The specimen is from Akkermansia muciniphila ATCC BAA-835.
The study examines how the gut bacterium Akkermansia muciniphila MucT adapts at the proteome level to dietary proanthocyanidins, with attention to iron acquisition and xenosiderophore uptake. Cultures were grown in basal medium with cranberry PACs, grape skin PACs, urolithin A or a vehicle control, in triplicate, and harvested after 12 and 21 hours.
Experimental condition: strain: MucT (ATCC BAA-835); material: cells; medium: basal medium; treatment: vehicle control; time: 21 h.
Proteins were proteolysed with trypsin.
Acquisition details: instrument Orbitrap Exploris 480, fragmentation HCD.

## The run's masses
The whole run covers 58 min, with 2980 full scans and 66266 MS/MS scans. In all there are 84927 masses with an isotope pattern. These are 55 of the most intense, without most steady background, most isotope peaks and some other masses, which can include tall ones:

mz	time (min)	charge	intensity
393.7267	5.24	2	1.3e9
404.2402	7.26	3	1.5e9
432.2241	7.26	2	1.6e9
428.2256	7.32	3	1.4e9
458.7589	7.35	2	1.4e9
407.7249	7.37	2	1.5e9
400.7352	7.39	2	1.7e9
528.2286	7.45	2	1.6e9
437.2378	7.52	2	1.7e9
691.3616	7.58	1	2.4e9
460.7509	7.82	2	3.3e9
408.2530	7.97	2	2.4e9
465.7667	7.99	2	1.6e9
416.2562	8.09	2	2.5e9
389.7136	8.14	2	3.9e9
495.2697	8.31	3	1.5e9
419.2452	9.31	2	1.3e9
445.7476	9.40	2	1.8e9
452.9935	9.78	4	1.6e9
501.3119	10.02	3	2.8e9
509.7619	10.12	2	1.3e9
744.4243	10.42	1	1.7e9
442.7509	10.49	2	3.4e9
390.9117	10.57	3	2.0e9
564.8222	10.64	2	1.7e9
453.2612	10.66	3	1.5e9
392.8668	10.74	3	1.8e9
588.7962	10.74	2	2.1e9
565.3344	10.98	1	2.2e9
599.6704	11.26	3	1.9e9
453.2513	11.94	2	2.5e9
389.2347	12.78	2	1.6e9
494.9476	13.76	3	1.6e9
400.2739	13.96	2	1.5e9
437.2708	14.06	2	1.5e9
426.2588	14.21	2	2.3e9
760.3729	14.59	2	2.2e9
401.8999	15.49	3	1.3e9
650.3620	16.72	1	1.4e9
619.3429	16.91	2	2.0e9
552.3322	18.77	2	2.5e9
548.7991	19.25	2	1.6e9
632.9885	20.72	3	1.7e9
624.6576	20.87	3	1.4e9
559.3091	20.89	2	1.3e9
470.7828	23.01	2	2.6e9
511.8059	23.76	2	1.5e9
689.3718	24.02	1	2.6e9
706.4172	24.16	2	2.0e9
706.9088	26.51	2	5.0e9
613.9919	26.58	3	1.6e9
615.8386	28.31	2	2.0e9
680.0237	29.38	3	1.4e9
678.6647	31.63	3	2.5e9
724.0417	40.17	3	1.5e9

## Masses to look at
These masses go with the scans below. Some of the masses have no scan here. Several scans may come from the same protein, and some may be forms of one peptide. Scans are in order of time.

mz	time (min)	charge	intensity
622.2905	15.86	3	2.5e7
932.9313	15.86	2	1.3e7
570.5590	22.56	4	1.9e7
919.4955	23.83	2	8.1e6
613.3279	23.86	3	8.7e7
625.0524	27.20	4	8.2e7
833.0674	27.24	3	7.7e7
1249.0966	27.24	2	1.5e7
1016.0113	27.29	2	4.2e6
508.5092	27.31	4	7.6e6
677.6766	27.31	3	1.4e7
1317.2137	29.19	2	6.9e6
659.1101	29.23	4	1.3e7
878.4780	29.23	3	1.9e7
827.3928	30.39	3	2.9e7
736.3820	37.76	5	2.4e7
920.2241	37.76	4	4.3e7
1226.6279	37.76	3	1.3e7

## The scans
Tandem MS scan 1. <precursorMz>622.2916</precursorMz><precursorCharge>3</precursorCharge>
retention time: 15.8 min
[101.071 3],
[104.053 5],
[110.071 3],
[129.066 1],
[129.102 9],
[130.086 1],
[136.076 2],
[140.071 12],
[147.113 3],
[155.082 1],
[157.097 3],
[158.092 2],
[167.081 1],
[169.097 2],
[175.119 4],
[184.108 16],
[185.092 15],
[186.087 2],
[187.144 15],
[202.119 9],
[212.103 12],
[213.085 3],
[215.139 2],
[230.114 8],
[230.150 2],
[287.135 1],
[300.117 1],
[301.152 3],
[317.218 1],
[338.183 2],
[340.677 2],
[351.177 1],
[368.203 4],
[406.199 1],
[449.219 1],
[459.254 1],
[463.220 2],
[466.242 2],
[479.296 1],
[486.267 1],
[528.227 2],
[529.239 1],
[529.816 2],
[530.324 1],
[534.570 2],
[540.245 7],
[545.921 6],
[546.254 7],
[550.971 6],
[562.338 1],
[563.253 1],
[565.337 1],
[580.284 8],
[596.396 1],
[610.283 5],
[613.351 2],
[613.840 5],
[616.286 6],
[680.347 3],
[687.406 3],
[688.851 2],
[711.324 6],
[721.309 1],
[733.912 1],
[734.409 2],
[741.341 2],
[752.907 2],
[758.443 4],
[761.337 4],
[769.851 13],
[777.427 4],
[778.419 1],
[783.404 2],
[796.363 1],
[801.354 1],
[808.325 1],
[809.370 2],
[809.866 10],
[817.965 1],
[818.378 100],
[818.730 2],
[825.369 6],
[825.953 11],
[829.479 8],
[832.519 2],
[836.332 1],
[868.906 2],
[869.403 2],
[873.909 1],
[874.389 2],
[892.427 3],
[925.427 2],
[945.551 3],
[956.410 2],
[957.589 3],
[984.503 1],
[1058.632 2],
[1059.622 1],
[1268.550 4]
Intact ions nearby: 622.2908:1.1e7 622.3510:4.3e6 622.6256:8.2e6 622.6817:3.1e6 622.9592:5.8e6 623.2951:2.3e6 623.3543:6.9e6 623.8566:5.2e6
Candidates:
1. QTPGGRPTNMNMNQYR (prob. 99%)
Protein: PA14 domain-containing protein (Amuc_1246, B2URI6)
Peak assignments: 101.07 = a1 | 104.05 = Imm-M | 136.08 = Imm-Y | 155.08 = internal PG | 158.09 = y1-NH3 | 175.12 = y1 | 202.12 = a2 | 212.10 = b2-H2O | 213.09 = b2-NH3 | 230.11 = b2 | 338.18 = y2 | 368.20 = internal PGGR | 449.22 = y3-NH3 | 466.24 = y3 | 545.92 = y14 3+ | 546.25 = y14 3+ isotope | 563.25 = y4-NH3 | 580.28 = y4 | 616.29 = prec-H2O 3+ | 711.32 = y5 | 741.34 = y12 2+ | 761.34 = y13-NH3 2+ | 769.85 = y13 2+ | 809.37 = y14-H2O 2+ | 809.87 = y14-NH3 2+ | 818.38 = y14 2+ | 825.37 = y6 | 868.91 = y15 2+ | 869.40 = y15 2+ isotope | 892.43 = b9-NH3 | 956.41 = y7 | 1268.55 = y10

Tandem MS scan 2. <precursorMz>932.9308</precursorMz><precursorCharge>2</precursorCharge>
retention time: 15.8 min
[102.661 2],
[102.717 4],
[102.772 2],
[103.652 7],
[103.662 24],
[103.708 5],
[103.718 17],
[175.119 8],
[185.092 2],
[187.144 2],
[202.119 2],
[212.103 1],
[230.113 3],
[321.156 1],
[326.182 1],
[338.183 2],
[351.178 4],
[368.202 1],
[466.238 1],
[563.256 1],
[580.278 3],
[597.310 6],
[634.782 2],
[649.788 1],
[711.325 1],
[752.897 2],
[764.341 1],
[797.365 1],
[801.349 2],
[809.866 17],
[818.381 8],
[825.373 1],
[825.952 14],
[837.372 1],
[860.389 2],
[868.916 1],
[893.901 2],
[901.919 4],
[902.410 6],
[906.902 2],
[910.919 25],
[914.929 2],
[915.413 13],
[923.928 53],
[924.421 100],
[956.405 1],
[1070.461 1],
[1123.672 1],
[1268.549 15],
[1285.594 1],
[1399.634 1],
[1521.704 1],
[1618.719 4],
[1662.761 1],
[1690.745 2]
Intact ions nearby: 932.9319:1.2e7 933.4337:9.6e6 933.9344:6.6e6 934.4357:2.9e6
Same neutral mass as scan 1, in a different charge state and at about the same time. The peaks in common include scan 1's y3, y4, y5, y6, y7, y10, y14 2+ and y15 2+.
Candidates:
1. QTPGGRPTNMNMNQYR (prob. 99%)
Protein: PA14 domain-containing protein (Amuc_1246, B2URI6)
Peak assignments: 175.12 = y1 | 202.12 = a2 | 212.10 = b2-H2O | 230.11 = b2 | 321.16 = y2-NH3 | 338.18 = y2 | 368.20 = internal PGGR | 466.24 = y3 | 563.26 = y4-NH3 | 580.28 = y4 | 597.31 = b6 | 634.78 = y10 2+ | 711.33 = y5 | 764.34 = b14 2+ | 809.87 = y14-NH3 2+ | 818.38 = y14 2+ | 825.37 = y6 | 837.37 = b15-NH3 2+ | 860.39 = y15-NH3 2+ | 868.92 = y15 2+ | 923.93 = prec-H2O 2+ | 924.42 = prec-NH3 2+ | 956.41 = y7 | 1070.46 = y8 | 1268.55 = y10 | 1285.59 = b12 | 1399.63 = b13 | 1618.72 = y14-NH3 | 1690.75 = b15

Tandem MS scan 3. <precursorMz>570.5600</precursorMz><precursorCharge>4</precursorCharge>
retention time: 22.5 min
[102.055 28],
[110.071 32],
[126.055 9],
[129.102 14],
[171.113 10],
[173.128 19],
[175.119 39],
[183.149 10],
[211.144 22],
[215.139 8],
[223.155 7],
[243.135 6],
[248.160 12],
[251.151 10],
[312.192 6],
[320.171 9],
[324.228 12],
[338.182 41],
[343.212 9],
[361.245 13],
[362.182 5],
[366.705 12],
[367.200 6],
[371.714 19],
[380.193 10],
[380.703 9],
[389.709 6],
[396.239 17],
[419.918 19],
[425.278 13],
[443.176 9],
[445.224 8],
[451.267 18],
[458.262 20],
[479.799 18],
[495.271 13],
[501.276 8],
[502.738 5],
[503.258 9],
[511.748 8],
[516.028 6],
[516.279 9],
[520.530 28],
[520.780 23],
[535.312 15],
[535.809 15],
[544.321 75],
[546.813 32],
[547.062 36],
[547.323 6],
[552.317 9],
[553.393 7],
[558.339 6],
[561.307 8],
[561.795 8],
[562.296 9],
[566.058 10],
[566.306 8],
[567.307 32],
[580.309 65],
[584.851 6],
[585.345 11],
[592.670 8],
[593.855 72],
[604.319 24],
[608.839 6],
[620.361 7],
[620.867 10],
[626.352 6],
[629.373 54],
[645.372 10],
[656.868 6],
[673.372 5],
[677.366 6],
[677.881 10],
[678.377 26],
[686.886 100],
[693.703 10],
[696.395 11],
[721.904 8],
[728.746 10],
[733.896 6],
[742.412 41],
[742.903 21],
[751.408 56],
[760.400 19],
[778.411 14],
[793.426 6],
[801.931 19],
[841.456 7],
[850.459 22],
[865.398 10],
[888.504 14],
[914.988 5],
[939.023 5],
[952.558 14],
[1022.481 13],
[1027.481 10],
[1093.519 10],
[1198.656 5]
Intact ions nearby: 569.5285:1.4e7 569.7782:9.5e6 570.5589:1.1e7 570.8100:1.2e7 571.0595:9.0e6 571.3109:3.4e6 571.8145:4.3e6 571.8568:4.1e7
Candidates:
1. SLHIEPTEDAVETLRKERR (prob. 99%)
Protein: PA14 domain-containing protein (Amuc_1246, B2URI6)
Peak assignments: 102.06 = Imm-E | 110.07 = Imm-H | 171.11 = internal AV | 173.13 = a2 | 175.12 = y1 | 215.14 = internal TL | 223.16 = internal LH-CO | 243.14 = internal IE | 251.15 = internal LH | 320.17 = b3-H2O | 338.18 = b3 | 362.18 = internal HIE-H2O | 380.19 = internal HIE | 380.70 = b7-H2O 2+ | 389.71 = b7 2+ | 396.24 = y9 3+ | 419.92 = y10 3+ | 443.18 = internal PTED | 445.22 = b8-H2O 2+ | 451.27 = b4 | 458.26 = y11 3+ | 479.80 = y7 2+ | 501.28 = y12 3+ | 502.74 = b9-H2O 2+ | 511.75 = b9 2+ | 520.53 = y17 4+ | 520.78 = y17 4+ isotope | 535.31 = y8-H2O 2+ | 535.81 = y8-NH3 2+ | 544.32 = y8 2+ | 552.32 = a5 | 562.30 = b5-H2O | 566.06 = prec-H2O 4+ | 566.31 = prec-NH3 4+ | 567.31 = y14 3+ | 580.31 = b5 | 584.85 = y9-H2O 2+ | 585.35 = y9-NH3 2+ | 593.86 = y9 2+ | 629.37 = y10 2+ | 677.37 = b6 | 677.88 = y11-H2O 2+ | 678.38 = y11-NH3 2+ | 686.89 = y11 2+ | 693.70 = y17 3+ | 751.41 = y12 2+ | 760.40 = b7-H2O | 778.41 = b7 | 793.43 = y13-NH3 2+ | 801.93 = y13 2+ | 841.46 = y14-H2O 2+ | 850.46 = y14 2+ | 914.99 = y15 2+ | 1022.48 = b9 | 1093.52 = b10

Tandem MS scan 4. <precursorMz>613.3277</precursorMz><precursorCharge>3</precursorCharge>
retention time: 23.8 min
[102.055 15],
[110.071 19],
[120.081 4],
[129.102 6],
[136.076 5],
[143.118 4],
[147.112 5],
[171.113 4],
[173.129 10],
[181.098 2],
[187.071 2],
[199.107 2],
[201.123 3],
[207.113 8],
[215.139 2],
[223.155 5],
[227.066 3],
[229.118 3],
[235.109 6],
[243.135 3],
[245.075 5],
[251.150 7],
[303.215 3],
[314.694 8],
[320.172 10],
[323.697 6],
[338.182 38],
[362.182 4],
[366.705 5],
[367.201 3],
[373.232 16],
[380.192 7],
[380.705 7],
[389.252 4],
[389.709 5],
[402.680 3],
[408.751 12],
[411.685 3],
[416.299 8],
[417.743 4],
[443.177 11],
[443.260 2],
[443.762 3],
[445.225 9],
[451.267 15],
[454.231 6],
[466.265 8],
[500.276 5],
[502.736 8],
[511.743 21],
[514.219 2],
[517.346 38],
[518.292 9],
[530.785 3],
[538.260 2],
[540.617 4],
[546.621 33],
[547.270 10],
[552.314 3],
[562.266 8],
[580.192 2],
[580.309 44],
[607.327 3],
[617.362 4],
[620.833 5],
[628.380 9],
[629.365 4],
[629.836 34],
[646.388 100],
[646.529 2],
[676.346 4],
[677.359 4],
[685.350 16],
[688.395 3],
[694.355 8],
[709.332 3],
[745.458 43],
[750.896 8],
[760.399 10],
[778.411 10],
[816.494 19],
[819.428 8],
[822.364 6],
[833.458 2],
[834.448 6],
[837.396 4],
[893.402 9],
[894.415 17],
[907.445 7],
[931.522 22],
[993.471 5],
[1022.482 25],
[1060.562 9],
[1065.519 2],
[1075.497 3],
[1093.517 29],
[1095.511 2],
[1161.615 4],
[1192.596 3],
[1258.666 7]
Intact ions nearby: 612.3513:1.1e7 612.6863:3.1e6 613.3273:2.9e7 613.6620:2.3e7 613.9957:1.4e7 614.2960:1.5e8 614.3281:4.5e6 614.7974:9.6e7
Compared with scan 3, the neutral mass is about 441.25 Da lighter. Recurring here: scan 3's b4, b5, b6, b7, b7 2+, b9, b9 2+ and b10. Moved by the same mass, divided by the ion's charge: scan 3's y8 2+ to 323.70 (y5 2+ here), y9 2+ to 373.23 (y6 2+ here), y10 2+ to 408.75 (y7 2+ here), y11 2+ to 466.27 (y8 2+ here), y12 2+ to 530.79 (y9 2+ here).
Candidates:
1. SLHIEPTEDAVETLRK (prob. 99%)
Protein: PA14 domain-containing protein (Amuc_1246, B2URI6)
Peak assignments: 102.06 = Imm-E | 110.07 = Imm-H | 129.10 = y1-H2O | 143.12 = internal AV-CO | 147.11 = y1 | 171.11 = internal AV | 173.13 = a2 | 181.10 = internal PT-H2O | 187.07 = internal DA | 199.11 = internal PT | 201.12 = b2 | 215.14 = internal TL | 223.16 = internal LH-CO | 227.07 = internal ED-H2O | 229.12 = internal VE | 243.14 = internal IE | 245.08 = internal ED | 251.15 = internal LH | 303.22 = y2 | 314.69 = y5-H2O 2+ | 320.17 = b3-H2O | 323.70 = y5 2+ | 338.18 = b3 | 362.18 = internal HIE-H2O | 373.23 = y6 2+ | 380.19 = internal HIE | 380.71 = b7-H2O 2+ | 389.71 = b7 2+ | 408.75 = y7 2+ | 416.30 = y3 | 443.18 = internal PTED | 445.23 = b8-H2O 2+ | 451.27 = b4 | 454.23 = b8 2+ | 466.27 = y8 2+ | 502.74 = b9-H2O 2+ | 511.74 = b9 2+ | 517.35 = y4 | 530.79 = y9 2+ | 538.26 = b10-H2O 2+ | 546.62 = y14 3+ | 552.31 = a5 | 580.31 = b5 | 607.33 = prec-H2O 3+ | 620.83 = y11-H2O 2+ | 628.38 = y5-H2O | 629.37 = y5-NH3 | 629.84 = y11 2+ | 646.39 = y5 | 677.36 = b6 | 685.35 = y12-H2O 2+ | 694.36 = y12 2+ | 745.46 = y6 | 750.90 = y13 2+ | 760.40 = b7-H2O | 778.41 = b7 | 816.49 = y7 | 819.43 = y14 2+ | 907.45 = b8 | 931.52 = y8 | 1022.48 = b9 | 1060.56 = y9 | 1065.52 = a10 | 1075.50 = b10-H2O | 1093.52 = b10 | 1161.62 = y10 | 1192.60 = b11 | 1258.67 = y11
Probable co-eluting peptide: AYVGGAFPSACGK (2+), giving 235.11 = b2 | 562.27 = y6 | 709.33 = y7 | 837.40 = y9 | 894.42 = y10

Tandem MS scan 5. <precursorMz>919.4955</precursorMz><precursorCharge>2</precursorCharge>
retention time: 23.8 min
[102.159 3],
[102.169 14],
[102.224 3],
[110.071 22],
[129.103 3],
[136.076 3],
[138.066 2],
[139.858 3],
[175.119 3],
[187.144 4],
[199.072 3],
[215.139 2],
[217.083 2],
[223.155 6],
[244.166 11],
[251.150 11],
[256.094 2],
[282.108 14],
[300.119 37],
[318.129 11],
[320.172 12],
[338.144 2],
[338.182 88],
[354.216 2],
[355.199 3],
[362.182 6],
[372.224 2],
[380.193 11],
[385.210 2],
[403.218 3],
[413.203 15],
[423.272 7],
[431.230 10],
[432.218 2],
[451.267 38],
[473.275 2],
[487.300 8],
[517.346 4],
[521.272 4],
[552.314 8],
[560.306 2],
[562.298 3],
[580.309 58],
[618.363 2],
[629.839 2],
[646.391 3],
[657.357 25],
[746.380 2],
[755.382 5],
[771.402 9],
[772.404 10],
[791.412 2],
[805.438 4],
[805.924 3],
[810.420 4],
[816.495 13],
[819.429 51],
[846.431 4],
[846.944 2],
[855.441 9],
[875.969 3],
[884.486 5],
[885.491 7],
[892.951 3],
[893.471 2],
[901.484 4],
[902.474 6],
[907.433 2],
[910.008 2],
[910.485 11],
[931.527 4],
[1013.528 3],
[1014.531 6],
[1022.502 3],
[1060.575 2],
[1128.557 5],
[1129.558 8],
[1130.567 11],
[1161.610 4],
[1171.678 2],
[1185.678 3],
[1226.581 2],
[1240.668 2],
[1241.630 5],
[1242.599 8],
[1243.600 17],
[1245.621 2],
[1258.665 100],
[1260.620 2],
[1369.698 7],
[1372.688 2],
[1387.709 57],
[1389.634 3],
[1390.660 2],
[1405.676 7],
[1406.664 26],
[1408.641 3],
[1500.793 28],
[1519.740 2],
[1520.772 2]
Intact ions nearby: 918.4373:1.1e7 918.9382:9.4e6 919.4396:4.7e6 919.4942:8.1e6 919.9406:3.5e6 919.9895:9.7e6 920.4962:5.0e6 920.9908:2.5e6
Same neutral mass as scan 4, at another charge and at about the same time. Recurring here: scan 4's y4, y5, y7, y8, y10, y11, y11 2+ and y14 2+.
Candidates:
1. SLHIEPTEDAVETLRK (prob. 90%)
Protein: PA14 domain-containing protein (Amuc_1246, B2URI6)
Peak assignments: 110.07 = Imm-H | 129.10 = y1-H2O | 187.14 = internal TL-CO | 215.14 = internal TL | 223.16 = internal LH-CO | 251.15 = internal LH | 320.17 = b3-H2O | 338.18 = b3 | 362.18 = internal HIE-H2O | 380.19 = internal HIE | 423.27 = a4 | 451.27 = b4 | 517.35 = y4 | 552.31 = a5 | 562.30 = b5-H2O | 580.31 = b5 | 629.84 = y11 2+ | 646.39 = y5 | 810.42 = y14-H2O 2+ | 816.50 = y7 | 819.43 = y14 2+ | 846.43 = b15 2+ | 875.97 = y15 2+ | 910.49 = prec-H2O 2+ | 931.53 = y8 | 1161.61 = y10 | 1241.63 = y11-NH3 | 1258.67 = y11 | 1369.70 = y12-H2O | 1387.71 = y12 | 1500.79 = y13
Probable co-eluting peptide: DTTIYNDELNPSTQPK (2+), giving 217.08 = b2 | 244.17 = y2 | 318.13 = b3 | 372.22 = y3 | 473.28 = y4 | 560.31 = y5 | 657.36 = y6 | 771.40 = y7 | 884.49 = y8 | 1013.53 = y9 | 1128.56 = y10 | 1242.60 = y11

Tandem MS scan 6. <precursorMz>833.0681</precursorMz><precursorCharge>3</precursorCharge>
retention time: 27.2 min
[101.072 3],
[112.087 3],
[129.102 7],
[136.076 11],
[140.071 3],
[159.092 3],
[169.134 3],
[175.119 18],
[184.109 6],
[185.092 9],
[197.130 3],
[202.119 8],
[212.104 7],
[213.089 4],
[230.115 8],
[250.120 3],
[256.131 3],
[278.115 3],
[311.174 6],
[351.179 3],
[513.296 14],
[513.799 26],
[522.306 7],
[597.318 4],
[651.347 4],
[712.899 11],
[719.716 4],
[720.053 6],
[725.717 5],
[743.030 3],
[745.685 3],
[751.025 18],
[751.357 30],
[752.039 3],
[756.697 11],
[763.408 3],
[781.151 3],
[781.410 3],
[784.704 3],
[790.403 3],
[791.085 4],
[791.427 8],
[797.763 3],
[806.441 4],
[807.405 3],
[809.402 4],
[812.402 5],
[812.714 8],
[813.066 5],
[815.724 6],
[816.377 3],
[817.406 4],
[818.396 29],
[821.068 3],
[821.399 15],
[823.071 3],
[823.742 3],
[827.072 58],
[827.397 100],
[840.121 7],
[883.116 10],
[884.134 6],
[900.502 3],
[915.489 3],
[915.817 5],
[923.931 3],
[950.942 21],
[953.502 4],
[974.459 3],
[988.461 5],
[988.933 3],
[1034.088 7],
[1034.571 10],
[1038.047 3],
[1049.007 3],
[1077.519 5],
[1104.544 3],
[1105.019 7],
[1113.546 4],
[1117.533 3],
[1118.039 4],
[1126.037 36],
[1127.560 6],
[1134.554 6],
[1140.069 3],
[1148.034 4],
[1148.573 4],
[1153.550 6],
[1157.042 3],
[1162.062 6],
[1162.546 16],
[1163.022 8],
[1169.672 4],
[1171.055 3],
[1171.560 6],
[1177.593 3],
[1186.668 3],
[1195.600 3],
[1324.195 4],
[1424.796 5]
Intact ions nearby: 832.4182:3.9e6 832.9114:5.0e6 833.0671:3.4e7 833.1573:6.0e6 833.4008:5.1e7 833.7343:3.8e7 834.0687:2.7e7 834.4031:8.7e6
Against scan 1, this peptide measures about 632.33 Da heavier. The peaks in common include scan 1's b2 and y1. Shifted by that mass, divided by the ion's charge: that scan's y14 2+ to 1134.55 (y19 2+ here), y14 3+ to 756.70 (y19 3+ here).
Candidates:
1. QTPGGRPTNMNMNQYREFLSR (prob. 90%)
Protein: PA14 domain-containing protein (Amuc_1246, B2URI6)
Peak assignments: 101.07 = a1 | 112.09 = Imm-R-NH3 | 136.08 = Imm-Y | 175.12 = y1 | 202.12 = a2 | 212.10 = b2-H2O | 213.09 = b2-NH3 | 230.12 = b2 | 256.13 = internal TPG | 522.31 = y4 | 597.32 = b6 | 651.35 = y5 | 756.70 = y19 3+ | 827.07 = prec-H2O 3+ | 827.40 = prec-NH3 3+ | 923.93 = b16 2+ | 950.94 = y15 2+ | 953.50 = y7-NH3 | 988.46 = b17 2+ | 1049.01 = y17-NH3 2+ | 1077.52 = y18-NH3 2+ | 1126.04 = y19-NH3 2+ | 1134.55 = y19 2+ | 1153.55 = b20-NH3 2+ | 1162.06 = b20 2+ | 1195.60 = y9-NH3

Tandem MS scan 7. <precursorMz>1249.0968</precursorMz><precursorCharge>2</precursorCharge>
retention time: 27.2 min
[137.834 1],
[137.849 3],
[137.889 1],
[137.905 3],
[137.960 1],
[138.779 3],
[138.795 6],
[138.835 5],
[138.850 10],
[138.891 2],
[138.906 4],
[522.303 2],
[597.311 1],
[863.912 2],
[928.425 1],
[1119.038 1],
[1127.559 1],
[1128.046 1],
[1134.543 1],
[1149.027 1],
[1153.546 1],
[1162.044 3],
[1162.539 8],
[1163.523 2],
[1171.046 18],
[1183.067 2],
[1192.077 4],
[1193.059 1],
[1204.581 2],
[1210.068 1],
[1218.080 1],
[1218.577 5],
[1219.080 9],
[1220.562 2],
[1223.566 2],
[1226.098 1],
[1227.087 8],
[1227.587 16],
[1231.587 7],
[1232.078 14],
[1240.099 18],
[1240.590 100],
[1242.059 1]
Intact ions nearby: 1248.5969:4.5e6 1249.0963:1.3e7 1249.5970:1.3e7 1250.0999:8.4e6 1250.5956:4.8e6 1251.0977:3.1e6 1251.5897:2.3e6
The same neutral mass as scan 6, at another charge and at about the same time. The peaks in common include that scan's b6, b20 2+, y4 and y19 2+.
Candidates:
1. QTPGGRPTNMNMNQYREFLSR (prob. 60%)
2. something unlisted (prob. 40%)
Protein: PA14 domain-containing protein (Amuc_1246, B2URI6), if the peptide is right
Peak assignments: 522.30 = y4 | 597.31 = b6 | 1134.54 = y19 2+ | 1153.55 = b20-NH3 2+ | 1162.04 = b20 2+ | 1162.54 = b20 2+ isotope | 1240.10 = prec-H2O 2+ | 1240.59 = prec-NH3 2+

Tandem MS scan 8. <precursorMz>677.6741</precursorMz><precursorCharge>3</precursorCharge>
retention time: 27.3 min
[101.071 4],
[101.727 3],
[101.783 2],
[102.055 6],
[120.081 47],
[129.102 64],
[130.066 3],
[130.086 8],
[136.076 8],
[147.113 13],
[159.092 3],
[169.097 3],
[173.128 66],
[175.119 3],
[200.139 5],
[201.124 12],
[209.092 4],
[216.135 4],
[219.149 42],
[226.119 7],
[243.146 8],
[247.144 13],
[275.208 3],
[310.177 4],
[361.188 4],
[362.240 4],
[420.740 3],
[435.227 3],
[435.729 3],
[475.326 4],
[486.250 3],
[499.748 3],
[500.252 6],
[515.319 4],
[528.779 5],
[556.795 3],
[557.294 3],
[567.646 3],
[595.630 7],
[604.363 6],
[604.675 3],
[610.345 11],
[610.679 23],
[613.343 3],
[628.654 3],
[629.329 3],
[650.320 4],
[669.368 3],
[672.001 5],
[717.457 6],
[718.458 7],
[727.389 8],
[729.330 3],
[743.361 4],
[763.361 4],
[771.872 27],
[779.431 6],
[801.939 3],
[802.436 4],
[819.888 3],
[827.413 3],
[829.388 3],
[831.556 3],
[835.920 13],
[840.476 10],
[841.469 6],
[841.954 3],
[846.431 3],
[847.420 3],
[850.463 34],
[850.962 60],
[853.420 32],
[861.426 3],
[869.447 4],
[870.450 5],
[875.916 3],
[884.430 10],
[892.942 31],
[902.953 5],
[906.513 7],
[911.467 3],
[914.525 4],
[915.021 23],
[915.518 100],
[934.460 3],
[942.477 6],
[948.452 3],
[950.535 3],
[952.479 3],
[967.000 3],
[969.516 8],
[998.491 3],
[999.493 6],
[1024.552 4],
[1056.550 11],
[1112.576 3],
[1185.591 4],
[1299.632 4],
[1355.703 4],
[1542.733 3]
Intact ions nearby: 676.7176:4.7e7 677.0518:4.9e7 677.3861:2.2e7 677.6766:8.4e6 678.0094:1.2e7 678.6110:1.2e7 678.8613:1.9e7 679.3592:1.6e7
Candidates:
1. FVNKGWNESELNRFYK (prob. 99%)
Protein: PA14 domain-containing protein (Amuc_1246, B2URI6)
Peak assignments: 102.06 = Imm-E | 120.08 = Imm-F | 129.10 = y1-H2O | 130.09 = y1-NH3 | 136.08 = Imm-Y | 147.11 = y1 | 159.09 = Imm-W | 219.15 = a2 | 247.14 = b2 | 310.18 = y2 | 361.19 = b3 | 420.74 = y6 2+ | 486.25 = internal NKGW | 528.78 = y8 2+ | 595.63 = y14 3+ | 613.34 = y4 | 628.65 = y15 3+ | 650.32 = y10 2+ | 672.00 = prec-NH3 3+ | 727.39 = y5 | 743.36 = y11 2+ | 763.36 = y12-NH3 2+ | 771.87 = y12 2+ | 827.41 = y13-NH3 2+ | 835.92 = y13 2+ | 840.48 = y6 | 846.43 = b7 | 861.43 = b14 2+ | 884.43 = y14-NH3 2+ | 892.94 = y14 2+ | 942.48 = y15 2+ | 969.52 = y7 | 1056.55 = y8 | 1185.59 = y9 | 1299.63 = y10 | 1542.73 = y12

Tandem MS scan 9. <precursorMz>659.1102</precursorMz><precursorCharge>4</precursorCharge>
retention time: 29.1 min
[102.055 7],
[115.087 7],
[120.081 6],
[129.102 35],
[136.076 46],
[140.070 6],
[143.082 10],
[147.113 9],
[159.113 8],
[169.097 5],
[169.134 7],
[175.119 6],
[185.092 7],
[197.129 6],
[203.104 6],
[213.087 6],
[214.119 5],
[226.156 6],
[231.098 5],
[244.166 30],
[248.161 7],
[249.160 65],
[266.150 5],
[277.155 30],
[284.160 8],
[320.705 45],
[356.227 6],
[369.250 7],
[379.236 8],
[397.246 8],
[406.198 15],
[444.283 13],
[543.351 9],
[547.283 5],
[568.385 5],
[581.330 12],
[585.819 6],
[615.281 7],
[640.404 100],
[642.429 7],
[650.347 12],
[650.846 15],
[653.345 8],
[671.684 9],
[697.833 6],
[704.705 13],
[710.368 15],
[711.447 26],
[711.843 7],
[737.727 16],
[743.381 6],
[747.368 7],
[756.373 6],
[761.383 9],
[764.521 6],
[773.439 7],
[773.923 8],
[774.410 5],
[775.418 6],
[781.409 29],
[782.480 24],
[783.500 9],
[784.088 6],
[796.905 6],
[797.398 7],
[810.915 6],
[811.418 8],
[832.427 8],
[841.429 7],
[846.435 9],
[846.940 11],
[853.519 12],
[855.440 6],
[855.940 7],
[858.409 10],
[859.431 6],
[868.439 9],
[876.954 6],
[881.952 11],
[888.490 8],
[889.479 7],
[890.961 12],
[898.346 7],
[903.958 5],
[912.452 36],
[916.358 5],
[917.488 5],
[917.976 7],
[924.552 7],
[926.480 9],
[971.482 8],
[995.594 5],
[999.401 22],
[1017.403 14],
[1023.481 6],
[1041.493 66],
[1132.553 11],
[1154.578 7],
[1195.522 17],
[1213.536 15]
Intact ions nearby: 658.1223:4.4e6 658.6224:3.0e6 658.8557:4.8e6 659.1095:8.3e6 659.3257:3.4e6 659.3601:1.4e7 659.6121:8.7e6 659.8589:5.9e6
Candidates:
1. ETSSSSHAETPVKVVVAAAAAPVSLPK (prob. 99%)
Protein: PA14 domain-containing protein (Amuc_1246, B2URI6)
Peak assignments: 102.06 = a1 | 129.10 = y1-H2O | 147.11 = y1 | 203.10 = a2 | 213.09 = b2-H2O | 214.12 = internal AAA | 226.16 = y2-H2O | 231.10 = b2 | 244.17 = y2 | 266.15 = internal PVS-H2O | 284.16 = internal PVS | 320.71 = y6 2+ | 356.23 = y7 2+ | 369.25 = internal VVVA | 397.25 = internal PVSL | 444.28 = y4 | 543.35 = y5 | 640.40 = y6 | 711.45 = y7 | 711.84 = b14-H2O 2+ | 761.38 = b15-H2O 2+ | 782.48 = y8 | 810.92 = b16-H2O 2+ | 811.42 = b16-NH3 2+ | 846.44 = b17-H2O 2+ | 846.94 = b17-H2O 2+ isotope | 853.52 = y9 | 855.44 = b17 2+ | 855.94 = b17 2+ isotope | 881.95 = b18-H2O 2+ | 890.96 = b18 2+ | 898.35 = b9-H2O | 916.36 = b9 | 917.98 = b19-NH3 2+ | 924.55 = y10 | 926.48 = b19 2+ | 995.59 = y11 | 999.40 = b10-H2O | 1017.40 = b10 | 1195.52 = b12-H2O | 1213.54 = b12

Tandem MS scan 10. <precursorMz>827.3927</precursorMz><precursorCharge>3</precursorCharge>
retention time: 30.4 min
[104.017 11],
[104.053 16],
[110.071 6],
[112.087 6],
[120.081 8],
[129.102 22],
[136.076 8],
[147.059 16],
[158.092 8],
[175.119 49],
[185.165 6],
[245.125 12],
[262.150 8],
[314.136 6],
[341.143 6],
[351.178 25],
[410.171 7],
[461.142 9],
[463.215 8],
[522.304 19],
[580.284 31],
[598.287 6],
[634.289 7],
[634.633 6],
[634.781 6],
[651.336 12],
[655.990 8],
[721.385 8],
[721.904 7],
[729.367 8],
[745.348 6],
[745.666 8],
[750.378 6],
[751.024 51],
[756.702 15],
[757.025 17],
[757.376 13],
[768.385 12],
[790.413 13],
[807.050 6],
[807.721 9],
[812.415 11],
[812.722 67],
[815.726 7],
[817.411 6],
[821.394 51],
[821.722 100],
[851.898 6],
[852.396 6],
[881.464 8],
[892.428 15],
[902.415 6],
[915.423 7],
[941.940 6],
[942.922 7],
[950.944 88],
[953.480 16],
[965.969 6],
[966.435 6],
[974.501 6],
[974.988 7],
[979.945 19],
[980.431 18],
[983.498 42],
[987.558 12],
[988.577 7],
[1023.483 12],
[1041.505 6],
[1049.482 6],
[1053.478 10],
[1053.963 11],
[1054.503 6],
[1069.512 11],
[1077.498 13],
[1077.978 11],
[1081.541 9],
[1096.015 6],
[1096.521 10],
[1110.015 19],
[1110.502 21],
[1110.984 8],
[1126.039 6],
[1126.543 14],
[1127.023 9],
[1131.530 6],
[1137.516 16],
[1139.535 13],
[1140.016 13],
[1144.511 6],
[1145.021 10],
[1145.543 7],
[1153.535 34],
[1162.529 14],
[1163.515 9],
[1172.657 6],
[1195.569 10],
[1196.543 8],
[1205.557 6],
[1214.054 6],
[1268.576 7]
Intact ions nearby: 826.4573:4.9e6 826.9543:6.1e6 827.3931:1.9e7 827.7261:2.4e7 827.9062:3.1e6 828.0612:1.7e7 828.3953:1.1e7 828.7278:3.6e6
Against scan 6, the neutral mass is about 17.03 Da lighter. Recurring here: scan 6's y1, y4, y5, y15 2+ and y19 3+. Moved by the same mass, divided by the ion's charge: scan 6's b6 to 580.28, b16 2+ to 915.42, b17 2+ to 979.95, b20 2+ to 1153.54.
Candidates:
1. [Gln->pyro-Glu]-QTPGGRPTNMNMNQYREFLSR (prob. 99%)
Protein: PA14 domain-containing protein (Amuc_1246, B2URI6)
Peak assignments: 104.05 = Imm-M | 112.09 = Imm-R-NH3 | 120.08 = Imm-F | 136.08 = Imm-Y | 158.09 = y1-NH3 | 175.12 = y1 | 245.13 = y2-NH3 | 262.15 = y2 | 522.30 = y4 | 580.28 = b6 | 598.29 = y9-NH3 2+ | 634.78 = b12 2+ | 651.34 = y5 | 756.70 = y19 3+ | 790.41 = y6-NH3 | 821.39 = prec-H2O 3+ | 821.72 = prec-NH3 3+ | 851.90 = y13 2+ | 852.40 = y13 2+ isotope | 892.43 = b9 | 902.42 = y14 2+ | 915.42 = b16 2+ | 941.94 = y15-H2O 2+ | 950.94 = y15 2+ | 953.48 = y7-NH3 | 979.95 = b17 2+ | 1023.48 = b10 | 1053.48 = b18 2+ | 1077.50 = y18-NH3 2+ | 1081.54 = y8-NH3 | 1110.02 = b19 2+ | 1126.04 = y19-NH3 2+ | 1126.54 = y19-NH3 2+ isotope | 1137.52 = b11 | 1144.51 = b20-H2O 2+ | 1145.02 = b20-NH3 2+ | 1153.54 = b20 2+ | 1195.57 = y9-NH3 | 1268.58 = b12

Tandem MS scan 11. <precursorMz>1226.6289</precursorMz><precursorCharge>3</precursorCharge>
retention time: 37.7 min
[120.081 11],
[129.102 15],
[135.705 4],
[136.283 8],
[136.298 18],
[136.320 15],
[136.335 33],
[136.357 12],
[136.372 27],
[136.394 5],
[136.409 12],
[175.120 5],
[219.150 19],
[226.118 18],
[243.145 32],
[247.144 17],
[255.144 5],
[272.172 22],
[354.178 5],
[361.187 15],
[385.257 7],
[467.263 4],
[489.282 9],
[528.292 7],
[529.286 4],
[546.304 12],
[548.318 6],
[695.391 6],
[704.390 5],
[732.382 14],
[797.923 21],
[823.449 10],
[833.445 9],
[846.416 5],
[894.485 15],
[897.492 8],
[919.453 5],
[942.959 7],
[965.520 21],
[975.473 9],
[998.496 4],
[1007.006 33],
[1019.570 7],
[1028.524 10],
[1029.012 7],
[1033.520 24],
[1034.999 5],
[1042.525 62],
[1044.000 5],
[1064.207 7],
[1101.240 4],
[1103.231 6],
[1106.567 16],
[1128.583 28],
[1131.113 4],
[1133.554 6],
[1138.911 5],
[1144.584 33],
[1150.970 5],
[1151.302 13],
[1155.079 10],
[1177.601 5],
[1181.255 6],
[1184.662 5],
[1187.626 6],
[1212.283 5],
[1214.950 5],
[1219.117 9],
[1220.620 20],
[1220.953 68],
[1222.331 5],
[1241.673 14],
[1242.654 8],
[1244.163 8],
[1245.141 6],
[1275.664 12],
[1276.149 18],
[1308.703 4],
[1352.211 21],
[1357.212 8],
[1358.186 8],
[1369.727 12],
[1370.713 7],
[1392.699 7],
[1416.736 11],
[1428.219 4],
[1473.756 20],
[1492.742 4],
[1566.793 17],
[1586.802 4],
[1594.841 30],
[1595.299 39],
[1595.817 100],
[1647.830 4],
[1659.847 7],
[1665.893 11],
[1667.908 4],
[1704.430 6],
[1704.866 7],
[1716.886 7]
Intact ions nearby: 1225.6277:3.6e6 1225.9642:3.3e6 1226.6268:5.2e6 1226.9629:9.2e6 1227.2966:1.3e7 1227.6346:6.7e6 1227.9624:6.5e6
Against scan 8, the neutral mass is about 1646.86 Da heavier. Recurring here: scan 8's b2, b3 and b7. Shifted by that mass, divided by the ion's charge: that scan's y6 2+ to 1244.16 (y20 2+ here), y8 2+ to 1352.21 (y22 2+ here), y10 2+ to 1473.76 (y24 2+ here), y11 2+ to 1566.79 (y25 2+ here), y12 2+ to 1595.30 (y26 2+ here).
Candidates:
1. FVNKGWNESELNRFYKAPQQLYAAQFYIPR (prob. 99%)
Protein: PA14 domain-containing protein (Amuc_1246, B2URI6)
Peak assignments: 120.08 = Imm-F | 175.12 = y1 | 219.15 = a2 | 226.12 = internal PQ | 243.15 = internal NK | 247.14 = b2 | 255.14 = y2-NH3 | 272.17 = y2 | 354.18 = internal PQQ | 361.19 = b3 | 385.26 = y3 | 467.26 = internal PQQL | 489.28 = b4 | 528.29 = b5-H2O | 529.29 = b5-NH3 | 546.30 = b5 | 548.32 = y4 | 695.39 = y5 | 704.39 = a6 | 732.38 = b6 | 797.92 = y13 2+ | 823.45 = y6 | 833.45 = y14 2+ | 846.42 = b7 | 894.49 = y7 | 897.49 = y15 2+ | 942.96 = b15 2+ | 965.52 = y8 | 975.47 = b8 | 998.50 = b16-NH3 2+ | 1007.01 = b16 2+ | 1033.52 = b17-H2O 2+ | 1042.53 = b17 2+ | 1106.57 = y27 3+ | 1128.58 = y9 | 1144.58 = y28 3+ | 1155.08 = b19 2+ | 1177.60 = y29 3+ | 1187.63 = y19 2+ | 1219.12 = b20 2+ | 1220.62 = prec-H2O 3+ | 1220.95 = prec-NH3 3+ | 1241.67 = y10 | 1244.16 = y20 2+ | 1275.66 = b21 2+ | 1308.70 = y21 2+ | 1352.21 = y22 2+ | 1369.73 = y11 | 1392.70 = b23 2+ | 1416.74 = y23 2+ | 1428.22 = b24 2+ | 1473.76 = y24 2+ | 1566.79 = y25 2+ | 1586.80 = y26-NH3 2+ | 1594.84 = y13 | 1595.30 = y26 2+ | 1665.89 = y14

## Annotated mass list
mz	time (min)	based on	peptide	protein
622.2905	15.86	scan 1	QTPGGRPTNMNMNQYR	PA14 domain-containing protein (B2URI6)
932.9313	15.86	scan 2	QTPGGRPTNMNMNQYR	PA14 domain-containing protein (B2URI6)
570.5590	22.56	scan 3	SLHIEPTEDAVETLRKERR	PA14 domain-containing protein (B2URI6)
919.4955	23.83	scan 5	SLHIEPTEDAVETLRK	PA14 domain-containing protein (B2URI6)
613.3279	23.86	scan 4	SLHIEPTEDAVETLRK	PA14 domain-containing protein (B2URI6)
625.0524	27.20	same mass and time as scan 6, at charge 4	QTPGGRPTNMNMNQYREFLSR	PA14 domain-containing protein (B2URI6)
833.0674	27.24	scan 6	QTPGGRPTNMNMNQYREFLSR	PA14 domain-containing protein (B2URI6)
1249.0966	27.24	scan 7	QTPGGRPTNMNMNQYREFLSR (uncertain)	PA14 domain-containing protein (B2URI6), if the peptide is right
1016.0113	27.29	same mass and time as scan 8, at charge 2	FVNKGWNESELNRFYK	PA14 domain-containing protein (B2URI6)
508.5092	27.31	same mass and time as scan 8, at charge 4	FVNKGWNESELNRFYK	PA14 domain-containing protein (B2URI6)
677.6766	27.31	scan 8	FVNKGWNESELNRFYK	PA14 domain-containing protein (B2URI6)
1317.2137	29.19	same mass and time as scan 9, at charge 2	ETSSSSHAETPVKVVVAAAAAPVSLPK	PA14 domain-containing protein (B2URI6)
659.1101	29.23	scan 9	ETSSSSHAETPVKVVVAAAAAPVSLPK	PA14 domain-containing protein (B2URI6)
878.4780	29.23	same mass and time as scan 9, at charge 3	ETSSSSHAETPVKVVVAAAAAPVSLPK	PA14 domain-containing protein (B2URI6)
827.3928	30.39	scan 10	[Gln->pyro-Glu]-QTPGGRPTNMNMNQYREFLSR	PA14 domain-containing protein (B2URI6)
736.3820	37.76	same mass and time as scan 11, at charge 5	FVNKGWNESELNRFYKAPQQLYAAQFYIPR	PA14 domain-containing protein (B2URI6)
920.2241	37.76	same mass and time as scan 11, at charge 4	FVNKGWNESELNRFYKAPQQLYAAQFYIPR	PA14 domain-containing protein (B2URI6)
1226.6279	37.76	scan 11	FVNKGWNESELNRFYKAPQQLYAAQFYIPR	PA14 domain-containing protein (B2URI6)

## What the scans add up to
- Scans 1, 2, 3, 4, 5, 6, 8, 9, 10 and 11: 7 peptides of PA14 domain-containing protein (Amuc_1246, B2URI6). These scans cover residues 2-20, 79-105 and 159-209 of its 415 residues. Scan 7 may belong here too.